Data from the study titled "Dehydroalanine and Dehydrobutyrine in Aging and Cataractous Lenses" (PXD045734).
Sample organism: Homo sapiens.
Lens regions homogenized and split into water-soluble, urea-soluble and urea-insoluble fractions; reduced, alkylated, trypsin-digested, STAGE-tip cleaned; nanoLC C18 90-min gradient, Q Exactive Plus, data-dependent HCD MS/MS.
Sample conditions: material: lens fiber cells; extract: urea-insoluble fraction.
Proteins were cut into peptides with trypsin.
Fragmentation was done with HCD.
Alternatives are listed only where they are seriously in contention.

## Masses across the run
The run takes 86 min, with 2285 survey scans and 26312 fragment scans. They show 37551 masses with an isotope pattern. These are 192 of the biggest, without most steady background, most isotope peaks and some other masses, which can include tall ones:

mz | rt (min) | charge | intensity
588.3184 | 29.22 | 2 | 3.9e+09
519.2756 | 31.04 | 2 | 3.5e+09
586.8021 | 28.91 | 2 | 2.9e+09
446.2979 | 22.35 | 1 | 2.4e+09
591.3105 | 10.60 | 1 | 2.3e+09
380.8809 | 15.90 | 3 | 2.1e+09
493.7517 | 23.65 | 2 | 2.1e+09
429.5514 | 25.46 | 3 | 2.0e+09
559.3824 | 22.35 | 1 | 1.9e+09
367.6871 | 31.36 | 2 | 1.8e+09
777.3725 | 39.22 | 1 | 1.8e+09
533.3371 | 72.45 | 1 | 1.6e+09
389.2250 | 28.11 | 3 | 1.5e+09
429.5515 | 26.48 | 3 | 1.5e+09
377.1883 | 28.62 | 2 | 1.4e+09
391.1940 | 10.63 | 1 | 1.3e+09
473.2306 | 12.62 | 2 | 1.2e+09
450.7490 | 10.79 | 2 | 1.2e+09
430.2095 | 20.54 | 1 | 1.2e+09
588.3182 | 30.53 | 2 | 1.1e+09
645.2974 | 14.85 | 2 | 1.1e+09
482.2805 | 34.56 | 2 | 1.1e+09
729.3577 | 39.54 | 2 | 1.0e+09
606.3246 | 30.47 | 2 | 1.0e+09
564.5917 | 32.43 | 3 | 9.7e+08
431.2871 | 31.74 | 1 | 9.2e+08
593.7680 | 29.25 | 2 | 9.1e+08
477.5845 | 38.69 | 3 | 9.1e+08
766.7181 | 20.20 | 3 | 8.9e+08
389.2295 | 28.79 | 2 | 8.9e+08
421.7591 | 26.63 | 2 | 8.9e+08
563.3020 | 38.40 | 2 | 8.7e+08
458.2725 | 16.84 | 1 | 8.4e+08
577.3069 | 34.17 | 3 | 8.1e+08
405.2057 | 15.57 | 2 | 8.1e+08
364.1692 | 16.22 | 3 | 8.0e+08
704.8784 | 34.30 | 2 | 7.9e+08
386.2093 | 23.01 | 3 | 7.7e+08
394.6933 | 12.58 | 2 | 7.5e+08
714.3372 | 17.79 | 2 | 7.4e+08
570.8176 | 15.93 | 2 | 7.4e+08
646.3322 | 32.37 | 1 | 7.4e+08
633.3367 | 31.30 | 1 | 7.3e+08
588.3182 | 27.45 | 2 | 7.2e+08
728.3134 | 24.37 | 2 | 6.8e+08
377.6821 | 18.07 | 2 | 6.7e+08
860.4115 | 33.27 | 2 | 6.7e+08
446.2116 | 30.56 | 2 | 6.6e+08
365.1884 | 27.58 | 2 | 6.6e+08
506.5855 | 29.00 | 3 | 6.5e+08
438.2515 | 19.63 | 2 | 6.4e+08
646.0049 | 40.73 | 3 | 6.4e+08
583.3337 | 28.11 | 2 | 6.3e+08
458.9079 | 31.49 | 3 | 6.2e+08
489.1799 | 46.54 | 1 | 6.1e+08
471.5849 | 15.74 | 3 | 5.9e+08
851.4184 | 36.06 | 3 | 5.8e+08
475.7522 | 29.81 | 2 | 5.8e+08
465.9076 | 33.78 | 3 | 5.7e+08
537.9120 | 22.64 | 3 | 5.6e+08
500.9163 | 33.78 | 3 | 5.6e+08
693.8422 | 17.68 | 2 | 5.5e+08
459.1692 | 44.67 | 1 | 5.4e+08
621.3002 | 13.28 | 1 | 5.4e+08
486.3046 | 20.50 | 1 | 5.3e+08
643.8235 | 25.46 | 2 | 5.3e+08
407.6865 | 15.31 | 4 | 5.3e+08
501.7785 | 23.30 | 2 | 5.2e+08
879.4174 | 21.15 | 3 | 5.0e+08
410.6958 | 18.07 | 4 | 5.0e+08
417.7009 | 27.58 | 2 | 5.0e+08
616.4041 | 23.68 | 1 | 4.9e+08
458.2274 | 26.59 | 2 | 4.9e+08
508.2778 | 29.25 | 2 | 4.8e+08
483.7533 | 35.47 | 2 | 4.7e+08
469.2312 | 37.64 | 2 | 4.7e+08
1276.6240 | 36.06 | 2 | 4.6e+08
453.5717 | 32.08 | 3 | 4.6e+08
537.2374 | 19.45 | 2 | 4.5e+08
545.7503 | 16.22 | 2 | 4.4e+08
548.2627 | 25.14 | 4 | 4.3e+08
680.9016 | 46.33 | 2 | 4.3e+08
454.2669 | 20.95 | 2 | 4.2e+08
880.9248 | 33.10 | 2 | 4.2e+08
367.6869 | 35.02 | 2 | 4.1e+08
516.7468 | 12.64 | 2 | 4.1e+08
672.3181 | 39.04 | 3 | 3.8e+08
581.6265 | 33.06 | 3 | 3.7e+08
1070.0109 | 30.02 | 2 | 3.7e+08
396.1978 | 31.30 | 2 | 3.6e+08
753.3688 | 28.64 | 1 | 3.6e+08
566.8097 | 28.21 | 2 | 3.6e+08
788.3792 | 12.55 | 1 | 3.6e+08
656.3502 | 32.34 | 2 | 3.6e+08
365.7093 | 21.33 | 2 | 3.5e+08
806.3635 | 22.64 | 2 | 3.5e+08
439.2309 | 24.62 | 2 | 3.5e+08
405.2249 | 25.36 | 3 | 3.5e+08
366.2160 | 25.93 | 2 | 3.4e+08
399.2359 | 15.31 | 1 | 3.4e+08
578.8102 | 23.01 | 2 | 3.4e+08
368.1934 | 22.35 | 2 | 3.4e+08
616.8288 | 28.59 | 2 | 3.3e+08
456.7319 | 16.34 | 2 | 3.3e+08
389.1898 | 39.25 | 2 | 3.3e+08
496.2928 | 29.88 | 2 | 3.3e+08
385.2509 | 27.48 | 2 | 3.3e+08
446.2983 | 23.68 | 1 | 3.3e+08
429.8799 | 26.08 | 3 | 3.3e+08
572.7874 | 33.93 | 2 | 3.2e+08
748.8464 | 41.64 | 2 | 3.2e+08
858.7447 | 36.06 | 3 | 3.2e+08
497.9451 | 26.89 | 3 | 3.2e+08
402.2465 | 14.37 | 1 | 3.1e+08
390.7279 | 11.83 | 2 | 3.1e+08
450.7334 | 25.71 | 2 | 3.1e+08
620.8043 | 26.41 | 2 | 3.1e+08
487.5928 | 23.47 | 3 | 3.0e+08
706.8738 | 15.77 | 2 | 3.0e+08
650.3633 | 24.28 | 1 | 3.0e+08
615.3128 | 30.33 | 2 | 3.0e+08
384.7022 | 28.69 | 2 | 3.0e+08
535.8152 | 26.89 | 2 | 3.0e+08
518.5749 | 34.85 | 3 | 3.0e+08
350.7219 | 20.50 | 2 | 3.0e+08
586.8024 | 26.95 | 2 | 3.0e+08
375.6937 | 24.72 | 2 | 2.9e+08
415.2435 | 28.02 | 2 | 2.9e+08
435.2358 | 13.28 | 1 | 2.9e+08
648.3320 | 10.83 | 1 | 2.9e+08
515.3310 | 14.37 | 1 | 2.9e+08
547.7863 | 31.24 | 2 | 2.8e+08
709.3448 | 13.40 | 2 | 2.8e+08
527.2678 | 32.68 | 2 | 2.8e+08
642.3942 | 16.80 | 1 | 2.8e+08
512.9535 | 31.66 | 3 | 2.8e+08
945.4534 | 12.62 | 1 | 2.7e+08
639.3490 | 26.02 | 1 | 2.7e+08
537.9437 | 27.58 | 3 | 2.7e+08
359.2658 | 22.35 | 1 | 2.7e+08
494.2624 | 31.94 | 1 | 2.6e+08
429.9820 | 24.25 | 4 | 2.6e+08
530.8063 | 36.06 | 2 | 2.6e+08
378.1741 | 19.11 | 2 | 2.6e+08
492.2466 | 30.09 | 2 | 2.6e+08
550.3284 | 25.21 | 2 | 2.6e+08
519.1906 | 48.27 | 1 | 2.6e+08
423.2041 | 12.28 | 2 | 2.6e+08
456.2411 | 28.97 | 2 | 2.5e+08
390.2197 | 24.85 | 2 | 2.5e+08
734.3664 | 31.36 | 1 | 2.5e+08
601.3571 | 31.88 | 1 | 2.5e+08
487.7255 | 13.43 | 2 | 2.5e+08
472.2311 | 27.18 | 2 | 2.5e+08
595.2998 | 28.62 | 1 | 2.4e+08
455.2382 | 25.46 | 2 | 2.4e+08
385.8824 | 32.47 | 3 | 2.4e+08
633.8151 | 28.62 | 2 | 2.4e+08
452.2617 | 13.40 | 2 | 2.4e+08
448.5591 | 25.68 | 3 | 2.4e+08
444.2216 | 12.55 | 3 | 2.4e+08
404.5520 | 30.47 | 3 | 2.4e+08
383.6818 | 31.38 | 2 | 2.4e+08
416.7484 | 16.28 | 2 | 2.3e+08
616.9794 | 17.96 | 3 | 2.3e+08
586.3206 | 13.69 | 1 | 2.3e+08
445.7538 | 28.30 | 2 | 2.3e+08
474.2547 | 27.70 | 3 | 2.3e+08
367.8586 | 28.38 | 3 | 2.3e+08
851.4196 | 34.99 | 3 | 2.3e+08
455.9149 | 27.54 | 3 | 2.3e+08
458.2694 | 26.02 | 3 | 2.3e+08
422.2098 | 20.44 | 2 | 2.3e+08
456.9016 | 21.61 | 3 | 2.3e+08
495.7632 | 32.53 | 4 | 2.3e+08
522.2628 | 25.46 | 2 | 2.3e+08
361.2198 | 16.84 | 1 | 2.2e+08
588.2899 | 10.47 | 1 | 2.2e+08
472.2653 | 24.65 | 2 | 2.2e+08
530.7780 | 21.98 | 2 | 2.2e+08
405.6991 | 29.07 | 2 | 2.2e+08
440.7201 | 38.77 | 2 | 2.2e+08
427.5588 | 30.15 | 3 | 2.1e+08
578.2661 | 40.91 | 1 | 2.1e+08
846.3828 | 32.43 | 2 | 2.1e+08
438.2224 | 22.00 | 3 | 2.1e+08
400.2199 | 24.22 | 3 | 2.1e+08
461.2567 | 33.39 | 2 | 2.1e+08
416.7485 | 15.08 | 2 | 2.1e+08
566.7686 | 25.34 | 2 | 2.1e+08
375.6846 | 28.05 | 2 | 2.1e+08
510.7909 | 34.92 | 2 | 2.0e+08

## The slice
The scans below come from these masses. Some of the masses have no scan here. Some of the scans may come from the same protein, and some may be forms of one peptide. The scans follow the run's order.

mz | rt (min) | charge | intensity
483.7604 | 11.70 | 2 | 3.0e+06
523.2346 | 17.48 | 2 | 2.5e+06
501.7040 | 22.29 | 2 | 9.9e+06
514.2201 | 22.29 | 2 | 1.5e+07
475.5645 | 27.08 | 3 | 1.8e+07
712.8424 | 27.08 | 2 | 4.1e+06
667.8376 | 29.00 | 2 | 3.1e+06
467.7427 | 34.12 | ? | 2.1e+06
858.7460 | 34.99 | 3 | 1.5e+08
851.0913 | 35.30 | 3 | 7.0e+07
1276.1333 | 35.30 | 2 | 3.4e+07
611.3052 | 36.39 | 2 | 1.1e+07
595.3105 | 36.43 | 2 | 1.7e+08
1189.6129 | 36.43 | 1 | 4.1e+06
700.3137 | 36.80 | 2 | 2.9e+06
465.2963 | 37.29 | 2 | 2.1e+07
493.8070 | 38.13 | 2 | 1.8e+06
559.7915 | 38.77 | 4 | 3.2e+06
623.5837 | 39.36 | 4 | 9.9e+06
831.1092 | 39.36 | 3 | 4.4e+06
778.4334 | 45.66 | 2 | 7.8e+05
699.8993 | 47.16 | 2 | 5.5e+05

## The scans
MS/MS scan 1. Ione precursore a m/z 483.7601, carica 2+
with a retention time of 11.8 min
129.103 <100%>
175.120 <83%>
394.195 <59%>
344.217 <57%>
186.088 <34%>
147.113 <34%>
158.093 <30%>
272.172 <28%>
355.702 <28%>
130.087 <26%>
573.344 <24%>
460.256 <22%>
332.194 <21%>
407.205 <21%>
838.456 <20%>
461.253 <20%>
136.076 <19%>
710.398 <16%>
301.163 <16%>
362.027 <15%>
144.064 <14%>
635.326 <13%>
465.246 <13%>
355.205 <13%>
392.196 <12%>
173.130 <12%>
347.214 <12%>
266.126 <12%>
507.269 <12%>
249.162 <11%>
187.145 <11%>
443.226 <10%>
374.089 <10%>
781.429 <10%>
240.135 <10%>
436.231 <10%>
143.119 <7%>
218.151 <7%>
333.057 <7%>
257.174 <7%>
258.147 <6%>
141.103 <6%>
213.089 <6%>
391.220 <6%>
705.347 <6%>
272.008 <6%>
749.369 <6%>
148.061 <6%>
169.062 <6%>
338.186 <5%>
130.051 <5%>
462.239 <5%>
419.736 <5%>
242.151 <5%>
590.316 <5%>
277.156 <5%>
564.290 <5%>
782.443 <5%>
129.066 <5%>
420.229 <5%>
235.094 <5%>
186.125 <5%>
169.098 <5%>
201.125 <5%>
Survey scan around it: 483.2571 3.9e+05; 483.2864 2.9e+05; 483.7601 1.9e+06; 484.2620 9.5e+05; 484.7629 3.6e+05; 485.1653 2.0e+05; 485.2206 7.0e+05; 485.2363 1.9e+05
What it could be: {"[Carbamidomethyl]-AGAHLQGGAK": "85%"}
Assigned peaks: 129.066 -> b1, 129.103 -> y1-H2O, 130.087 -> y1-NH3, 147.113 -> y1, 158.093 -> a2, 186.088 -> b2, 201.125 -> y2-NH3, 218.151 -> y2, 258.147 -> y3-NH3, 266.126 -> int GAH, 332.194 -> y4, 355.702 -> y7^2, 391.220 -> y8^2, 419.736 -> y9^2, 436.231 -> int HLQG, 443.226 -> y5-NH3, 460.256 -> y5, 507.269 -> b5, 573.344 -> y6, 635.326 -> b6, 710.398 -> y7, 749.369 -> b8, 781.429 -> y8, 838.456 -> y9

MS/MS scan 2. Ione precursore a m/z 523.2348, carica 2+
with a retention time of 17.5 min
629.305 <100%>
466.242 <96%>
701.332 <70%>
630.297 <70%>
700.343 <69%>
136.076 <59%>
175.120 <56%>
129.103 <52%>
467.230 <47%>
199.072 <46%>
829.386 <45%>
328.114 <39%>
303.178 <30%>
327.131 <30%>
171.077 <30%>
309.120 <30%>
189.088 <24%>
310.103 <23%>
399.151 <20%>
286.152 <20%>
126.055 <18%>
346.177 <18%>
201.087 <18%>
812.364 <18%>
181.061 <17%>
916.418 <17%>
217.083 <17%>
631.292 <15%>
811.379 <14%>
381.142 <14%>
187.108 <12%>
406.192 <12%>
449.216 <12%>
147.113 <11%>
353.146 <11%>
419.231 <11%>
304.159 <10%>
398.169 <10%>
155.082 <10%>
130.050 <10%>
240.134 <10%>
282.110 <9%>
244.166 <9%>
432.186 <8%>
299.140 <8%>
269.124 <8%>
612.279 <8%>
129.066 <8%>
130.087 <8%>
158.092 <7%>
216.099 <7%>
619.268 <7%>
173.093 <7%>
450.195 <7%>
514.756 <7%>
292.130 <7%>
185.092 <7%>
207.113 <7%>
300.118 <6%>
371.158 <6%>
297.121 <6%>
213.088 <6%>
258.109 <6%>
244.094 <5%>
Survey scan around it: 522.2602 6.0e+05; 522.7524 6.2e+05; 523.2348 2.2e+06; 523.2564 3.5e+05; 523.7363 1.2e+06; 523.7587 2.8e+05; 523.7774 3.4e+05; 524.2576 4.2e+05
What it could be: {"ESQ[Deamidated]AYYQR": "95%"}
Assigned peaks: 136.076 -> imm(Y), 158.092 -> y1-NH3, 173.093 -> int Q[Deamidated]A-CO, 175.120 -> y1, 189.088 -> a2, 199.072 -> b2-H2O, 201.087 -> int Q[Deamidated]A, 217.083 -> b2, 286.152 -> y2-NH3, 292.130 -> int YQ, 303.178 -> y2, 328.114 -> b3-H2O, 399.151 -> b4-H2O, 449.216 -> y3-NH3, 450.195 -> y7-NH3^2, 466.242 -> y3, 612.279 -> y4-NH3, 629.305 -> y4, 700.343 -> y5, 812.364 -> y6-NH3, 829.386 -> y6, 916.418 -> y7

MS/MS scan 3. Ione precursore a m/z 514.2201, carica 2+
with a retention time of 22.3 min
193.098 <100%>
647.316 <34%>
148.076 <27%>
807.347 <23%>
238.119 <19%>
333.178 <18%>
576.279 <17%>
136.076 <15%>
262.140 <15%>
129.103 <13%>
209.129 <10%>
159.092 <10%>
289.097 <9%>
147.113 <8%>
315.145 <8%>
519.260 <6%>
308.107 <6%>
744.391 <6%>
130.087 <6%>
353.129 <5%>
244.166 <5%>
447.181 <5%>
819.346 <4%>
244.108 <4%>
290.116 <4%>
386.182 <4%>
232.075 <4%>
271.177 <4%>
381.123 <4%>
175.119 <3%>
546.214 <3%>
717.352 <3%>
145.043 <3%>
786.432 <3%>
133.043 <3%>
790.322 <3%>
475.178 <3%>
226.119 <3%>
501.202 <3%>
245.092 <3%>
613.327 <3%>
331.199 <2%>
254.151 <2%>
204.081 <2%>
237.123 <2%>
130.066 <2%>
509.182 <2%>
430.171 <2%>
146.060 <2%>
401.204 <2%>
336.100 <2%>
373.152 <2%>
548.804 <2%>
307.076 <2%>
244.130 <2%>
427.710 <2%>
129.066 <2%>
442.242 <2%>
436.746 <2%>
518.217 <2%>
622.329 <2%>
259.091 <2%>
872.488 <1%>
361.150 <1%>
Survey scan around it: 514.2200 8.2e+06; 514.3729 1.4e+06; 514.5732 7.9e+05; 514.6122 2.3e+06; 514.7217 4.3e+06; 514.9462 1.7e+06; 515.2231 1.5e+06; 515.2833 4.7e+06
What it could be: {"[Carbamidomethyl]-YC[Carbamidomethyl]AGWADK": "90%"}
Assigned peaks: 129.066 -> int AG, 129.103 -> y1-H2O, 130.087 -> y1-NH3, 133.043 -> imm(C(cam)), 136.076 -> imm(Y), 147.113 -> y1, 159.092 -> imm(W), 193.098 -> a1, 204.081 -> int C[Carbamidomethyl]A-CO, 232.075 -> int C[Carbamidomethyl]A, 244.108 -> int GW, 244.130 -> y2-H2O, 262.140 -> y2, 289.097 -> int C[Carbamidomethyl]AG, 315.145 -> int AGW, 333.178 -> y3, 353.129 -> a2, 373.152 -> int WAD, 381.123 -> b2, 386.182 -> int AGWA, 430.171 -> int GWAD, 475.178 -> int C[Carbamidomethyl]AGW, 509.182 -> b4, 519.260 -> y4, 576.279 -> y5, 647.316 -> y6, 790.322 -> y7-NH3, 807.347 -> y7

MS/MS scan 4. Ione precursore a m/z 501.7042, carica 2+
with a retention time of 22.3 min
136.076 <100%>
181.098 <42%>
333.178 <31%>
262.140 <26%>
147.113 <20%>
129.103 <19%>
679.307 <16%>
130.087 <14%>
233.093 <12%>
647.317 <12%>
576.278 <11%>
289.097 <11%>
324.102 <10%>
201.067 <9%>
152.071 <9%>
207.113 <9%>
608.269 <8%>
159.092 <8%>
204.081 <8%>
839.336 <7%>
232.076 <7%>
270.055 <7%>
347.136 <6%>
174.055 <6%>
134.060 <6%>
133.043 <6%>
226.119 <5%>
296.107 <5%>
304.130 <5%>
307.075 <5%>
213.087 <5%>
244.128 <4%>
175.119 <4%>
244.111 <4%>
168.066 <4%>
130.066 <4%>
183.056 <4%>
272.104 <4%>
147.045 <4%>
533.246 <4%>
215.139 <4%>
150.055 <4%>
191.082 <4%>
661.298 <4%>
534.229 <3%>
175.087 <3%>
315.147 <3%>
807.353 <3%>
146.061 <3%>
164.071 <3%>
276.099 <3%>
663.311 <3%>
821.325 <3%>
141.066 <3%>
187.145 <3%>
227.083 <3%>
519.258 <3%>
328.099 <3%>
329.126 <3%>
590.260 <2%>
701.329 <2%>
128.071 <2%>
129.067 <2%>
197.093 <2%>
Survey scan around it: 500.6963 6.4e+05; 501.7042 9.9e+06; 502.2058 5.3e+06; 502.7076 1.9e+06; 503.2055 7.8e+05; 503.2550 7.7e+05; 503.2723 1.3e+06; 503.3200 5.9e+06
Compared with scan 3, the neutral mass is about 25.03 Da lighter. Shared peaks include that scan's y1, y2 and y3.
What it could be: {"YC[Carbamidomethyl]AGW[Dioxidation]ADK": "70%"}
Assigned peaks: 129.067 -> int AG, 129.103 -> y1-H2O, 130.087 -> y1-NH3, 133.043 -> imm(C(cam)), 136.076 -> imm(Y), 147.113 -> y1, 159.092 -> imm(W), 204.081 -> int C[Carbamidomethyl]A-CO, 232.076 -> int C[Carbamidomethyl]A, 244.128 -> y2-H2O, 262.140 -> y2, 276.099 -> int GW[Dioxidation], 289.097 -> int C[Carbamidomethyl]AG, 296.107 -> a2, 324.102 -> b2, 333.178 -> y3, 347.136 -> int AGW[Dioxidation], 590.260 -> y5-H2O, 608.269 -> y5, 661.298 -> y6-H2O, 679.307 -> y6, 821.325 -> y7-H2O, 839.336 -> y7

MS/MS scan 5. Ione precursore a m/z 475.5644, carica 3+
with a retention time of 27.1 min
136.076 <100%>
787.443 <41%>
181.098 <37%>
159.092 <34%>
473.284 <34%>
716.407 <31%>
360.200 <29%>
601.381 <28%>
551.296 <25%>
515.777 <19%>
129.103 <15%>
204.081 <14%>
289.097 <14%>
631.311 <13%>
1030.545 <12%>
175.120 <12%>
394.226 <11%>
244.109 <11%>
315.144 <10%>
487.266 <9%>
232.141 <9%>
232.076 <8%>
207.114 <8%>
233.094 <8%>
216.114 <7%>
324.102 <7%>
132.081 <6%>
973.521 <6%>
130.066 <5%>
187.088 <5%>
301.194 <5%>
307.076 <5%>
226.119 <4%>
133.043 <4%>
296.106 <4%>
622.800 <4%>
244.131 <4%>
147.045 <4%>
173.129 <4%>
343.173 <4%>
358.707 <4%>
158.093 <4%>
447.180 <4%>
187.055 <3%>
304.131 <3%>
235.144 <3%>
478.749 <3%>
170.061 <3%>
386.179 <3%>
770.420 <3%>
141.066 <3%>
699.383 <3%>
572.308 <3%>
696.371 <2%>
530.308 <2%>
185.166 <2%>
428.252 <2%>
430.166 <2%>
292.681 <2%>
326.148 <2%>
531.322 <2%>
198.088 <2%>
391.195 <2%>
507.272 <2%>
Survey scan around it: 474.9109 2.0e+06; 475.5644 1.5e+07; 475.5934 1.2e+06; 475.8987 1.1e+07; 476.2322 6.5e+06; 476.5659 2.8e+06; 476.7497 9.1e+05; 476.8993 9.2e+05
What it could be: {"YC[Carbamidomethyl]AGWADKIQGR": "99%"}
Assigned peaks: 133.043 -> imm(C(cam)), 136.076 -> imm(Y), 158.093 -> y1-NH3, 159.092 -> imm(W), 175.120 -> y1, 204.081 -> int C[Carbamidomethyl]A-CO, 216.114 -> int GW-CO, 232.076 -> int C[Carbamidomethyl]A, 232.141 -> y2, 244.109 -> int GW, 244.131 -> int DK, 289.097 -> int C[Carbamidomethyl]AG, 292.681 -> y5-NH3^2, 296.106 -> a2, 301.194 -> y5^2, 315.144 -> int AGW, 324.102 -> b2, 343.173 -> y3-NH3, 358.707 -> y6^2, 360.200 -> y3, 394.226 -> y7^2, 428.252 -> int ADKI, 473.284 -> y4, 478.749 -> y8-NH3^2, 487.266 -> y8^2, 515.777 -> y9^2, 551.296 -> y10^2, 601.381 -> y5, 622.800 -> y11-NH3^2, 631.311 -> y11^2, 699.383 -> y6-NH3, 716.407 -> y6, 770.420 -> y7-NH3, 787.443 -> y7, 973.521 -> y8, 1030.545 -> y9

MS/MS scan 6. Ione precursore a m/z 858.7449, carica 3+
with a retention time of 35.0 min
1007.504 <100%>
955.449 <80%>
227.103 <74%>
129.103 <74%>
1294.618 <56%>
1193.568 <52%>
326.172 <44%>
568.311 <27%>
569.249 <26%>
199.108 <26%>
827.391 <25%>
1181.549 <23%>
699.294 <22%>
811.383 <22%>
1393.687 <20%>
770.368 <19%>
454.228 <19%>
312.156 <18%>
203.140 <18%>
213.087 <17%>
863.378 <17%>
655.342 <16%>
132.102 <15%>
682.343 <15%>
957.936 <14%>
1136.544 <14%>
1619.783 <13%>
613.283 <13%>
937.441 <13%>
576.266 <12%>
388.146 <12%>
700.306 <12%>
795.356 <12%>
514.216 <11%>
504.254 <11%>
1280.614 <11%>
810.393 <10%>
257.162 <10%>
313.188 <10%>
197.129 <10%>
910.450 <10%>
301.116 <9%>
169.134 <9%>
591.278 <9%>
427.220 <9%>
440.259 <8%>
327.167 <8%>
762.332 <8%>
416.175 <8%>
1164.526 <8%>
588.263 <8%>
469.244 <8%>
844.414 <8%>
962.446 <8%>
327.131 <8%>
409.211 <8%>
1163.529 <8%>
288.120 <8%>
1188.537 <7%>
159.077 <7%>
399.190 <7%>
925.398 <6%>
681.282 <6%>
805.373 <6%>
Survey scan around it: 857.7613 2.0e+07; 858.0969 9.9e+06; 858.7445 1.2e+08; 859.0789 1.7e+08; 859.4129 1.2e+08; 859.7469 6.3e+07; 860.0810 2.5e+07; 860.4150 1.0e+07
What it could be: {"GAKPDVSNGQPEVTGEPVELNTQAL with an aluminium ion in place of three protons (+23.958 Da); the site is not settled": "40%"}
Assigned peaks: 132.102 -> y1, 203.140 -> y2, 257.162 -> b3, 313.188 -> y3-H2O, 469.244 -> b5, 568.311 -> b6, 655.342 -> b7, 937.441 -> b10-NH3

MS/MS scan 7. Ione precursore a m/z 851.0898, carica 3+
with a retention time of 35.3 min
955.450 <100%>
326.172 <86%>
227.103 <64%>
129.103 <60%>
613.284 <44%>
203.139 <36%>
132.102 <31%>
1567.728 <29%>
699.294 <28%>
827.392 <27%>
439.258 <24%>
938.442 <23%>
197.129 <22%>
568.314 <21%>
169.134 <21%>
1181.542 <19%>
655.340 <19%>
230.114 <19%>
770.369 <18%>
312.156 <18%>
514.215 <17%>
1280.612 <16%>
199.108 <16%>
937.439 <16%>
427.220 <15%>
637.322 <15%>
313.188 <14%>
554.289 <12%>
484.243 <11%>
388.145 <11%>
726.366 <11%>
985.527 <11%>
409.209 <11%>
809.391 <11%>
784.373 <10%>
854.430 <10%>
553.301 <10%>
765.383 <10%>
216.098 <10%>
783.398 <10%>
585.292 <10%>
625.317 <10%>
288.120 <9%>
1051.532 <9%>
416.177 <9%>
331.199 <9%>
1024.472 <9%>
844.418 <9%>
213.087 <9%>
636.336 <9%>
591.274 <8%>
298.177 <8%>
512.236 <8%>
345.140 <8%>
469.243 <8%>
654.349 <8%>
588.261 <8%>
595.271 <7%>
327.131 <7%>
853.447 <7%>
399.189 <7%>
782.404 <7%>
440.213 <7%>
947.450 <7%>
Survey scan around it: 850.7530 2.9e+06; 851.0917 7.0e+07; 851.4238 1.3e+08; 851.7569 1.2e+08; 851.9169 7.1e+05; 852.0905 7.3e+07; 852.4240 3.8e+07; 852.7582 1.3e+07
What it could be: {"GAKPDVSN[Deamidated]GQPEVTGEPVELNTQAL": "99%"}
Assigned peaks: 132.102 -> y1, 203.139 -> y2, 288.120 -> int TGE, 312.156 -> int PDV, 313.188 -> y3-H2O, 326.172 -> int PEV, 331.199 -> y3, 388.145 -> int SN[Deamidated]GQ, 399.189 -> int PDVS, 427.220 -> int PEVT, 439.258 -> int PVEL, 469.243 -> b5, 484.243 -> int PEVTG, 514.215 -> int PDVSN[Deamidated], 553.301 -> int PVELN, 568.314 -> b6, 591.274 -> b12^2, 613.284 -> int PEVTGE, 654.349 -> int PVELNT, 655.340 -> b7, 770.369 -> b8, 784.373 -> b16^2, 827.392 -> b9, 937.439 -> b10-H2O, 938.442 -> b19-NH3^2, 955.450 -> b10, 1181.542 -> b12, 1280.612 -> b13, 1567.728 -> b16

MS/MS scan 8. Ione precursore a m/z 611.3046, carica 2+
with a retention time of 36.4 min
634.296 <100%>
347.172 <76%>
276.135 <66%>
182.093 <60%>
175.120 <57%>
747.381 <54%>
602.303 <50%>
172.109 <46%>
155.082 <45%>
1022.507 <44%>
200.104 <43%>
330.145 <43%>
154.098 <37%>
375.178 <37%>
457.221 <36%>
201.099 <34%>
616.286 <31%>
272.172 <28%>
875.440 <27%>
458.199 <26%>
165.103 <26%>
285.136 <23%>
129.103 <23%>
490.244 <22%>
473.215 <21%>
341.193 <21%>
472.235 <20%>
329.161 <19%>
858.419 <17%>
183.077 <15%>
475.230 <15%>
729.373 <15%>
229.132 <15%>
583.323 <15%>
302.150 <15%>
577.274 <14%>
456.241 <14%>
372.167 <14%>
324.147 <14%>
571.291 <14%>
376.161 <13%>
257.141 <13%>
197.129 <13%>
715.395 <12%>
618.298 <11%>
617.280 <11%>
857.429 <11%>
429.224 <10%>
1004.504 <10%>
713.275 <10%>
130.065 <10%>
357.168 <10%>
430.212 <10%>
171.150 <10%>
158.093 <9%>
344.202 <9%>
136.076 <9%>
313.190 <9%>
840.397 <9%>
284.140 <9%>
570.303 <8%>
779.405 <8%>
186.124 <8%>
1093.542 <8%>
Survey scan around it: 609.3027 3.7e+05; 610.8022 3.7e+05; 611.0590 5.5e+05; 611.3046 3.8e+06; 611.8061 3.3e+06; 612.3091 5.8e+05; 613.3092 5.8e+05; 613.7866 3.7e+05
What it could be: {"QAFQIGSPW[Dioxidation]R": "90%"}
Assigned peaks: 158.093 -> y1-NH3, 172.109 -> a2, 175.120 -> y1, 182.093 -> b2-H2O, 183.077 -> b2-NH3, 200.104 -> b2, 276.135 -> int FQ, 329.161 -> b3-H2O, 330.145 -> b3-NH3, 347.172 -> b3, 375.178 -> y2-H2O, 376.161 -> y2-NH3, 457.221 -> b4-H2O, 472.235 -> y3-H2O, 473.215 -> y3-NH3, 475.230 -> b4, 490.244 -> y3, 570.303 -> b5-H2O, 571.291 -> b5-NH3, 577.274 -> y4, 602.303 -> p-H2O^2, 616.286 -> y5-H2O, 634.296 -> y5, 729.373 -> y6-H2O, 747.381 -> y6, 857.429 -> y7-H2O, 858.419 -> y7-NH3, 875.440 -> y7, 1004.504 -> y8-H2O, 1022.507 -> y8, 1093.542 -> y9

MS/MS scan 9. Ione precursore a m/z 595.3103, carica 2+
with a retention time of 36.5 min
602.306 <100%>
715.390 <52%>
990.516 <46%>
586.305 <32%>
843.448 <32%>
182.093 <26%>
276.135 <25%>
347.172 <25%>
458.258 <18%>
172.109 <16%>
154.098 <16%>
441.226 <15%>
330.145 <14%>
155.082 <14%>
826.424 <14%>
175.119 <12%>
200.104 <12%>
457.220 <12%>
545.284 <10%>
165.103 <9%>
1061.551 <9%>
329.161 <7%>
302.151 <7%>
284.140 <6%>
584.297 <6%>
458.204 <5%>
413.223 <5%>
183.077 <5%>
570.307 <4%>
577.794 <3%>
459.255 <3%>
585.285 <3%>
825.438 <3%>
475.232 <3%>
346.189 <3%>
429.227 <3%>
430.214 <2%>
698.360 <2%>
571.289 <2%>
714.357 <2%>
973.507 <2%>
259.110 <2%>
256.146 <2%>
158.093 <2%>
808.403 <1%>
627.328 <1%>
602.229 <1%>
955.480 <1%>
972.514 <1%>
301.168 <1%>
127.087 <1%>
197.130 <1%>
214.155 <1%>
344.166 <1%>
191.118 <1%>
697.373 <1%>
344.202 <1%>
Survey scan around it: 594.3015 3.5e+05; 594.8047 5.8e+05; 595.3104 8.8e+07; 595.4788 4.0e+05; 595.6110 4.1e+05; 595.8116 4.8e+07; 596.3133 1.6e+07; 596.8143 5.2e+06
Against scan 8, this peptide measures about 31.99 Da lighter. Recurring here: scan 8's b2, b3, b4 and y1. Shifted by that mass: scan 8's y4 to 545.284, y5 to 602.306, y6 to 715.390, y7 to 843.448, y8 to 990.516.
What it could be: {"QAFQIGSPWR": "99%"}
Assigned peaks: 158.093 -> y1-NH3, 172.109 -> a2, 175.119 -> y1, 182.093 -> b2-H2O, 183.077 -> b2-NH3, 200.104 -> b2, 256.146 -> int PW-CO, 276.135 -> int FQ, 284.140 -> int PW, 329.161 -> b3-H2O, 330.145 -> b3-NH3, 347.172 -> b3, 413.223 -> y7-H2O^2, 441.226 -> y3-NH3, 457.220 -> b4-H2O, 458.204 -> b4-NH3, 475.232 -> b4, 545.284 -> y4, 570.307 -> b5-H2O, 571.289 -> b5-NH3, 584.297 -> y5-H2O, 585.285 -> y5-NH3, 586.305 -> p-H2O^2, 602.306 -> y5, 627.328 -> b6-H2O, 697.373 -> y6-H2O, 698.360 -> y6-NH3, 714.357 -> b7-H2O, 715.390 -> y6, 825.438 -> y7-H2O, 826.424 -> y7-NH3, 843.448 -> y7, 972.514 -> y8-H2O, 990.516 -> y8, 1061.551 -> y9

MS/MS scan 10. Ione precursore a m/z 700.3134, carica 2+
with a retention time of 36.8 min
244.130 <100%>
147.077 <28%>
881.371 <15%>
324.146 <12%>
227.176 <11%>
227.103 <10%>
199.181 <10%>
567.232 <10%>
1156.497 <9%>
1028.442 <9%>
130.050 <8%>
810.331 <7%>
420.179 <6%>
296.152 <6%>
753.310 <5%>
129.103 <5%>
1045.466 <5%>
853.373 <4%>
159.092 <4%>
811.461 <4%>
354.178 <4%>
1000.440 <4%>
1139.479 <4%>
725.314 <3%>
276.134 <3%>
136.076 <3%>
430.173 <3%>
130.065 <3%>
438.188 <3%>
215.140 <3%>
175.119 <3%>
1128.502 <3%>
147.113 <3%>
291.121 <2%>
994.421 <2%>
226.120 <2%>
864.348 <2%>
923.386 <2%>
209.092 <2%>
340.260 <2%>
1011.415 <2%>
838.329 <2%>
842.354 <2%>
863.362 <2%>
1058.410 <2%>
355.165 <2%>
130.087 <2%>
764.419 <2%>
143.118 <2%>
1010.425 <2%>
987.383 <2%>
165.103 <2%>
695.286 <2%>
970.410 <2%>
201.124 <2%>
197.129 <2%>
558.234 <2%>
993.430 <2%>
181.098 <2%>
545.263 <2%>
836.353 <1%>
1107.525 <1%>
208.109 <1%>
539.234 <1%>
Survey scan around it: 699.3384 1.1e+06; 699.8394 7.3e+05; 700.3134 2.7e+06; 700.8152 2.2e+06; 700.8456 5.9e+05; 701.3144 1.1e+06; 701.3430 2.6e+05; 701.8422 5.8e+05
What it could be: {"HWNEWGAFQPQ": "99%"}
Assigned peaks: 130.050 -> y1-NH3, 147.077 -> y1, 159.092 -> imm(W), 226.120 -> y2-H2O, 227.103 -> y2-NH3, 244.130 -> y2, 276.134 -> int FQ, 296.152 -> a2, 324.146 -> b2, 354.178 -> y3-H2O, 355.165 -> y3-NH3, 420.179 -> b3-H2O, 430.173 -> int WNE, 438.188 -> b3, 539.234 -> a4, 567.232 -> b4, 725.314 -> a5, 753.310 -> b5, 810.331 -> b6, 853.373 -> a7, 863.362 -> b7-H2O, 864.348 -> b7-NH3, 881.371 -> b7, 1000.440 -> a8, 1010.425 -> b8-H2O, 1011.415 -> b8-NH3, 1028.442 -> b8, 1128.502 -> a9, 1139.479 -> b9-NH3, 1156.497 -> b9

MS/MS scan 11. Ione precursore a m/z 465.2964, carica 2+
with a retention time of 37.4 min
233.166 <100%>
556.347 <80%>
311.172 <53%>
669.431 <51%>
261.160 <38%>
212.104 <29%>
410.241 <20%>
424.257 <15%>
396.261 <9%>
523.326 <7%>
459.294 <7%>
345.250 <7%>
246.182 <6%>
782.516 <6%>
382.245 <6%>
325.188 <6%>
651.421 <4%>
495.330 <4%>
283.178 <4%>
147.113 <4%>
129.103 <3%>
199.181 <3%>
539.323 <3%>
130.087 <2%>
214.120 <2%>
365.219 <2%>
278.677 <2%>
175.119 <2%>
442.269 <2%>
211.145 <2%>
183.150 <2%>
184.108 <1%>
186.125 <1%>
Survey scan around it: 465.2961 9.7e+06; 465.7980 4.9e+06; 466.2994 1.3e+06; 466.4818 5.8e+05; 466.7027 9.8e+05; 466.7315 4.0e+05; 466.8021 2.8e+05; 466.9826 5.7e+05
What it could be: {"FIIPNVVK": "99%"}
Assigned peaks: 129.103 -> y1-H2O, 130.087 -> y1-NH3, 147.113 -> y1, 183.150 -> int IP-CO, 184.108 -> int PN-CO, 186.125 -> int NV-CO, 211.145 -> int IP, 212.104 -> int PN, 214.120 -> int NV, 233.166 -> a2, 246.182 -> y2, 261.160 -> b2, 278.677 -> y5^2, 311.172 -> int PNV, 325.188 -> int IPN, 345.250 -> y3, 410.241 -> int PNVV, 424.257 -> int IPNV, 442.269 -> y4-NH3, 459.294 -> y4, 539.323 -> y5-NH3, 556.347 -> y5, 669.431 -> y6, 782.516 -> y7

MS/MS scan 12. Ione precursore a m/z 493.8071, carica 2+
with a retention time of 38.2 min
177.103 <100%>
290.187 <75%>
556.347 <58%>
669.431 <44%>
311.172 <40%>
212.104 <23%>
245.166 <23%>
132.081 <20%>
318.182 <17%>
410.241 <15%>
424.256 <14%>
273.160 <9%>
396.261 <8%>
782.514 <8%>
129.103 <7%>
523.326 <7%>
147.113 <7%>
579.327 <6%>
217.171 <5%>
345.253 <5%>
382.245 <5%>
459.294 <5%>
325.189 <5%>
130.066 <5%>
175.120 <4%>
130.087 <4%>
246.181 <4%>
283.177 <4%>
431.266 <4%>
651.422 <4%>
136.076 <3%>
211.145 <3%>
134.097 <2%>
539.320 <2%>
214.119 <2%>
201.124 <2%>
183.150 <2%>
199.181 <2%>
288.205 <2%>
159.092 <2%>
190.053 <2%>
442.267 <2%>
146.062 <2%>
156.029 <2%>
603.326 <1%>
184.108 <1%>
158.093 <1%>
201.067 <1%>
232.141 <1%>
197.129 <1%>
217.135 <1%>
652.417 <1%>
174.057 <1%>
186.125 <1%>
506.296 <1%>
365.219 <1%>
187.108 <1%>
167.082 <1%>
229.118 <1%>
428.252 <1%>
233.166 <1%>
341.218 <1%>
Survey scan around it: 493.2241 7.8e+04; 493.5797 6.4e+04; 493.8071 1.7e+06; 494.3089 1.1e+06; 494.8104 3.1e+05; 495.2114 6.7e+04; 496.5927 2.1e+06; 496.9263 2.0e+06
Against scan 11, this peptide measures about 57.02 Da heavier. The peaks in common include that scan's y1, y2, y3, y4, y5, y6 and y7. Shifted by that mass: that scan's b2 to 318.182.
What it could be: {"[Carbamidomethyl]-FIIPNVVK": "85%"}
Assigned peaks: 129.103 -> y1-H2O, 130.087 -> y1-NH3, 147.113 -> y1, 177.103 -> a1, 183.150 -> int IP-CO, 184.108 -> int PN-CO, 186.125 -> int NV-CO, 211.145 -> int IP, 212.104 -> int PN, 214.119 -> int NV, 246.181 -> y2, 290.187 -> a2, 311.172 -> int PNV, 318.182 -> b2, 325.189 -> int IPN, 345.253 -> y3, 410.241 -> int PNVV, 424.256 -> int IPNV, 431.266 -> b3, 442.267 -> y4-NH3, 459.294 -> y4, 539.320 -> y5-NH3, 556.347 -> y5, 669.431 -> y6, 782.514 -> y7

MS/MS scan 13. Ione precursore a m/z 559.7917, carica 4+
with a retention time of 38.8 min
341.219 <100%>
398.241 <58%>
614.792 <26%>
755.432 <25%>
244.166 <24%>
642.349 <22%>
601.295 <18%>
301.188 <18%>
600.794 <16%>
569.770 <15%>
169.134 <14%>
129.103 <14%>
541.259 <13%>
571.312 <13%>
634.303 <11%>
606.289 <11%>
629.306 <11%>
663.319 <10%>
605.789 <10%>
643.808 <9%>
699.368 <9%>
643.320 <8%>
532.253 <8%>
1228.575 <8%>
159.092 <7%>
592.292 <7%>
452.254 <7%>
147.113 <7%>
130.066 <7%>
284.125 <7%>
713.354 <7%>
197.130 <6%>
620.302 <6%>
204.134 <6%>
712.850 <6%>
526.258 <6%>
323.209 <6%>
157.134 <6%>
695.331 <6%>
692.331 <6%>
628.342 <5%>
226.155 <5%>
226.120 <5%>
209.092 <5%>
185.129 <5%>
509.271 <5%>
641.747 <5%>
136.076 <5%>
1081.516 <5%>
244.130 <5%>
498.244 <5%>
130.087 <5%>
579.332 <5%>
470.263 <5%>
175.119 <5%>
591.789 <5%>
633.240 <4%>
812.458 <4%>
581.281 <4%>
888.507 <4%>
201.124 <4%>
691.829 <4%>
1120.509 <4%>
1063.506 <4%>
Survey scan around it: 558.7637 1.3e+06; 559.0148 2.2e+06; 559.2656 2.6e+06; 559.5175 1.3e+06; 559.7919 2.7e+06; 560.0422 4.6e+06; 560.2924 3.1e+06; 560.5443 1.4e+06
What it could be: none found

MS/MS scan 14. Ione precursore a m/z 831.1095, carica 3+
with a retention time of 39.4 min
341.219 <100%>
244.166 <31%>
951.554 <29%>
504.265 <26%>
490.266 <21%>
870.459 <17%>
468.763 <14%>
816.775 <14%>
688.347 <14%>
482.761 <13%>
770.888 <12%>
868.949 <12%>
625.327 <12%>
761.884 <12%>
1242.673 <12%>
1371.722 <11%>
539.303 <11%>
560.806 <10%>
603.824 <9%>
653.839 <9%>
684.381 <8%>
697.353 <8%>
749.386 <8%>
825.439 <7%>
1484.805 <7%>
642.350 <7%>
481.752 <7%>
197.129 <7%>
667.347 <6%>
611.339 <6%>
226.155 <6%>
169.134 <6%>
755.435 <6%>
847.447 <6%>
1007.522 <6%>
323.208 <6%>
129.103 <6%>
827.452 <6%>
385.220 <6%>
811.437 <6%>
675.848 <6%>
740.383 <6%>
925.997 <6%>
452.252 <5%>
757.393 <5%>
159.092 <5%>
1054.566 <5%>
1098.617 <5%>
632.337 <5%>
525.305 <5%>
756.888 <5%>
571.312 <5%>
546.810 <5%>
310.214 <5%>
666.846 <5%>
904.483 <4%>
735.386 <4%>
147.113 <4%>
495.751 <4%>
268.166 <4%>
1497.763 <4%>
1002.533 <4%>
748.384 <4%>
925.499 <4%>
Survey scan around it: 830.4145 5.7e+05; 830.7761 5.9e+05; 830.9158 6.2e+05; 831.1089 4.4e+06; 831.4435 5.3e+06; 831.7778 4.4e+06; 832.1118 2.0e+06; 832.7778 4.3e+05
What it could be: {"LRDK[Carbamyl]QWHLEGSFPVLATEPPK": "85%"}
Assigned peaks: 129.103 -> y1-H2O, 147.113 -> y1, 159.092 -> imm(W), 169.134 -> int PV-CO, 197.129 -> int PV, 226.155 -> y2-H2O, 244.166 -> y2, 310.214 -> int PVL, 323.208 -> y3-H2O, 341.219 -> y3, 385.220 -> b3, 452.252 -> y4-H2O, 495.751 -> b7-NH3^2, 504.265 -> b7^2, 560.806 -> b8^2, 571.312 -> y5, 611.339 -> int PVLATE, 625.327 -> b9^2, 642.350 -> y6, 653.839 -> b10^2, 684.381 -> b5, 688.347 -> b11-H2O^2, 697.353 -> b11^2, 755.435 -> y7, 761.884 -> b12-H2O^2, 770.888 -> b12^2, 811.437 -> y15^2, 825.439 -> p-NH3^3, 868.949 -> b14^2, 870.459 -> b6, 904.483 -> y16^2, 925.499 -> b15^2, 925.997 -> b15^2 M+1, 951.554 -> y9, 1002.533 -> b17-H2O^2, 1007.522 -> b7, 1098.617 -> y10, 1242.673 -> y12, 1371.722 -> y13, 1484.805 -> y14

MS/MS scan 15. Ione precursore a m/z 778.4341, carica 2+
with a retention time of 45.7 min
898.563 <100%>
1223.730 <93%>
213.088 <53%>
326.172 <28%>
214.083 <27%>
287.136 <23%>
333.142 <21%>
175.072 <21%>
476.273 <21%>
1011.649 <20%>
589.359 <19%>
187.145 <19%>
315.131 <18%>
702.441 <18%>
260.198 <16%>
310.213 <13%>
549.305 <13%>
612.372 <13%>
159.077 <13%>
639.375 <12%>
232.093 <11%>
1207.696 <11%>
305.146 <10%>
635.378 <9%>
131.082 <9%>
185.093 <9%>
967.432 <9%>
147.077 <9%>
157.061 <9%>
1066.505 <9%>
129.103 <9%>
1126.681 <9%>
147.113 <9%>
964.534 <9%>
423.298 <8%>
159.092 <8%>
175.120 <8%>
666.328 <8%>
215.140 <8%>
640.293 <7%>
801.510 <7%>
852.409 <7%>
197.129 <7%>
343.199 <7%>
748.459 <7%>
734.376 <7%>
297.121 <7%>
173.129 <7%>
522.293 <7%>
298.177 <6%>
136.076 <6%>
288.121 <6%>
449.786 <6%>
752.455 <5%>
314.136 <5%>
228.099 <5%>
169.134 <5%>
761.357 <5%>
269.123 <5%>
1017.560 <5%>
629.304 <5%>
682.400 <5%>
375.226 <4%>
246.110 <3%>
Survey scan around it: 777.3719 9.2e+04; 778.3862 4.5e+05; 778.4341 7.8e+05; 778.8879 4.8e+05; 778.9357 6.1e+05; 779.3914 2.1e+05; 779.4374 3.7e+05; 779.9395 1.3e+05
What it could be: {"SSGTPDLPVLLTDLK": "99%"}
Assigned peaks: 129.103 -> y1-H2O, 131.082 -> int GT-CO, 147.077 -> a2, 147.113 -> y1, 157.061 -> b2-H2O, 159.077 -> int GT, 169.134 -> int PV-CO, 175.072 -> b2, 185.093 -> int PD-CO, 187.145 -> int LT-CO, 197.129 -> int PV, 213.088 -> int PD, 214.083 -> b3-H2O, 215.140 -> int LT, 228.099 -> int SGT-H2O, 232.093 -> b3, 246.110 -> int SGT, 260.198 -> y2, 305.146 -> a4, 310.213 -> int LPV, 314.136 -> int TPD, 315.131 -> b4-H2O, 326.172 -> int PDL, 333.142 -> b4, 375.226 -> y3, 423.298 -> int LPVL, 449.786 -> y8^2, 476.273 -> y4, 522.293 -> int PDLPV, 589.359 -> y5, 612.372 -> y11^2, 635.378 -> int PDLPVL, 639.375 -> int PVLLTD, 640.293 -> b7-H2O, 682.400 -> y13-H2O^2, 702.441 -> y6, 801.510 -> y7, 898.563 -> y8, 1011.649 -> y9, 1126.681 -> y10, 1223.730 -> y11

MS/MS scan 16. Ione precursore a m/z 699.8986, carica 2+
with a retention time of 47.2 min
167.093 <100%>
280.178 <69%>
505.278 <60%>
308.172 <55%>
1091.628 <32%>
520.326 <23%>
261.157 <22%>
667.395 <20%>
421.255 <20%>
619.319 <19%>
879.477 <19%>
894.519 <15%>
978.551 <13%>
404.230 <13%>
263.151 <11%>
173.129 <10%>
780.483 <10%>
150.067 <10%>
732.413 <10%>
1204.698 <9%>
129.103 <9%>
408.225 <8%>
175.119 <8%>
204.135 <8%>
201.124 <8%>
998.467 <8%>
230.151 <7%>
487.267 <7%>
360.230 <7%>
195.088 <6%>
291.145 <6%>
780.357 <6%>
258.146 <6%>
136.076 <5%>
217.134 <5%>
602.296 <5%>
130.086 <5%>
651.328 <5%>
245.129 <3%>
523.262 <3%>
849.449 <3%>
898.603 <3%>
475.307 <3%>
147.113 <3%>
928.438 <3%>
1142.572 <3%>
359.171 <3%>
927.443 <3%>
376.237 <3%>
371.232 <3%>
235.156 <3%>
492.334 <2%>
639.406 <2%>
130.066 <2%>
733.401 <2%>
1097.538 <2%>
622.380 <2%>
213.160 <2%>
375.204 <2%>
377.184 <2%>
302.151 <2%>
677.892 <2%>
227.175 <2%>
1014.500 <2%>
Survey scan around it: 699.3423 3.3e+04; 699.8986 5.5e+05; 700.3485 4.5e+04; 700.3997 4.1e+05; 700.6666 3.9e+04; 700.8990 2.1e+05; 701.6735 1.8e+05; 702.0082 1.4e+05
What it could be: {"[Carbamidomethyl]-HLLVFINPFGGK": "65%", "H[Carbamidomethyl]LLVFINPFGGK": "20%"}
Assigned peaks, taking the likeliest candidate: 129.103 -> y1-H2O, 130.086 -> y1-NH3, 147.113 -> y1, 167.093 -> a1, 195.088 -> b1, 204.135 -> y2, 213.160 -> int LV, 217.134 -> int PF-CO, 227.175 -> int LL, 245.129 -> int PF, 261.157 -> y3, 280.178 -> a2, 302.151 -> int PFG, 308.172 -> b2, 359.171 -> int NPF, 360.230 -> int LVF, 375.204 -> int FIN, 408.225 -> y4, 421.255 -> b3, 492.334 -> a4, 505.278 -> y5, 520.326 -> b4, 602.296 -> y6-NH3, 619.319 -> y6, 667.395 -> b5, 732.413 -> y7, 780.483 -> b6, 879.477 -> y8, 894.519 -> b7, 978.551 -> y9, 1091.628 -> y10, 1204.698 -> y11

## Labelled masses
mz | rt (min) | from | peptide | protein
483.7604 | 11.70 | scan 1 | [Carbamidomethyl]-AGAHLQGGAK | GAPDH
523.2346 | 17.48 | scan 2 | ESQ[Deamidated]AYYQR | PRNP
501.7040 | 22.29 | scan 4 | YC[Carbamidomethyl]AGW[Dioxidation]ADK (uncertain) | ALDH1A1, if the peptide is right
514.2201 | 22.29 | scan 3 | [Carbamidomethyl]-YC[Carbamidomethyl]AGWADK | ALDH1A1
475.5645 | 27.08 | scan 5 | YC[Carbamidomethyl]AGWADKIQGR | ALDH1A1
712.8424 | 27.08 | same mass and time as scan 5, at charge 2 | YC[Carbamidomethyl]AGWADKIQGR | ALDH1A1
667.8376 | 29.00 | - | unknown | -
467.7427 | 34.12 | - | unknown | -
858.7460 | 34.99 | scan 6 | GAKPDVSNGQPEVTGEPVELNTQAL with an aluminium ion in place of three protons (+23.958 Da) (unlocalised) (only a guess) | MIP, if the peptide is right
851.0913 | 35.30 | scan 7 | GAKPDVSN[Deamidated]GQPEVTGEPVELNTQAL | MIP
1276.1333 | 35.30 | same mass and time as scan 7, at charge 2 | GAKPDVSN[Deamidated]GQPEVTGEPVELNTQAL | MIP
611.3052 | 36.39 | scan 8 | QAFQIGSPW[Dioxidation]R | ALDH1A1
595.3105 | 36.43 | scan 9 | QAFQIGSPWR | ALDH1A1
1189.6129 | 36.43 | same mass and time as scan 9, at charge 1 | QAFQIGSPWR | ALDH1A1
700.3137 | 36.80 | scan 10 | HWNEWGAFQPQ | CRYBB1
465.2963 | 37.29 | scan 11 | FIIPNVVK | LDHA
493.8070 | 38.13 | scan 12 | [Carbamidomethyl]-FIIPNVVK | LDHA
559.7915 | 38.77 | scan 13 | unknown | -
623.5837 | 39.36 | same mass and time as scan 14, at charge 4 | LRDK[Carbamyl]QWHLEGSFPVLATEPPK | CRYBB1
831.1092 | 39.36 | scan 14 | LRDK[Carbamyl]QWHLEGSFPVLATEPPK | CRYBB1
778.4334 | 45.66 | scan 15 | SSGTPDLPVLLTDLK | ALDH1A1
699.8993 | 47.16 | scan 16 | [Carbamidomethyl]-HLLVFINPFGGK (site uncertain) | CERK

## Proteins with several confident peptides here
- Scans 3, 5, 8, 9 and 15: 4 peptides of Aldehyde dehydrogenase 1A1 (ALDH1A1, P00352). These scans cover residues 3-17, 69-78 and 132-143 of its 501 residues. Scan 4 may belong here too.
- Scans 10 and 14: 2 peptides of Beta-crystallin B1 (CRYBB1, P53674). These scans cover residues 215-225 and 232-252 of its 252 residues.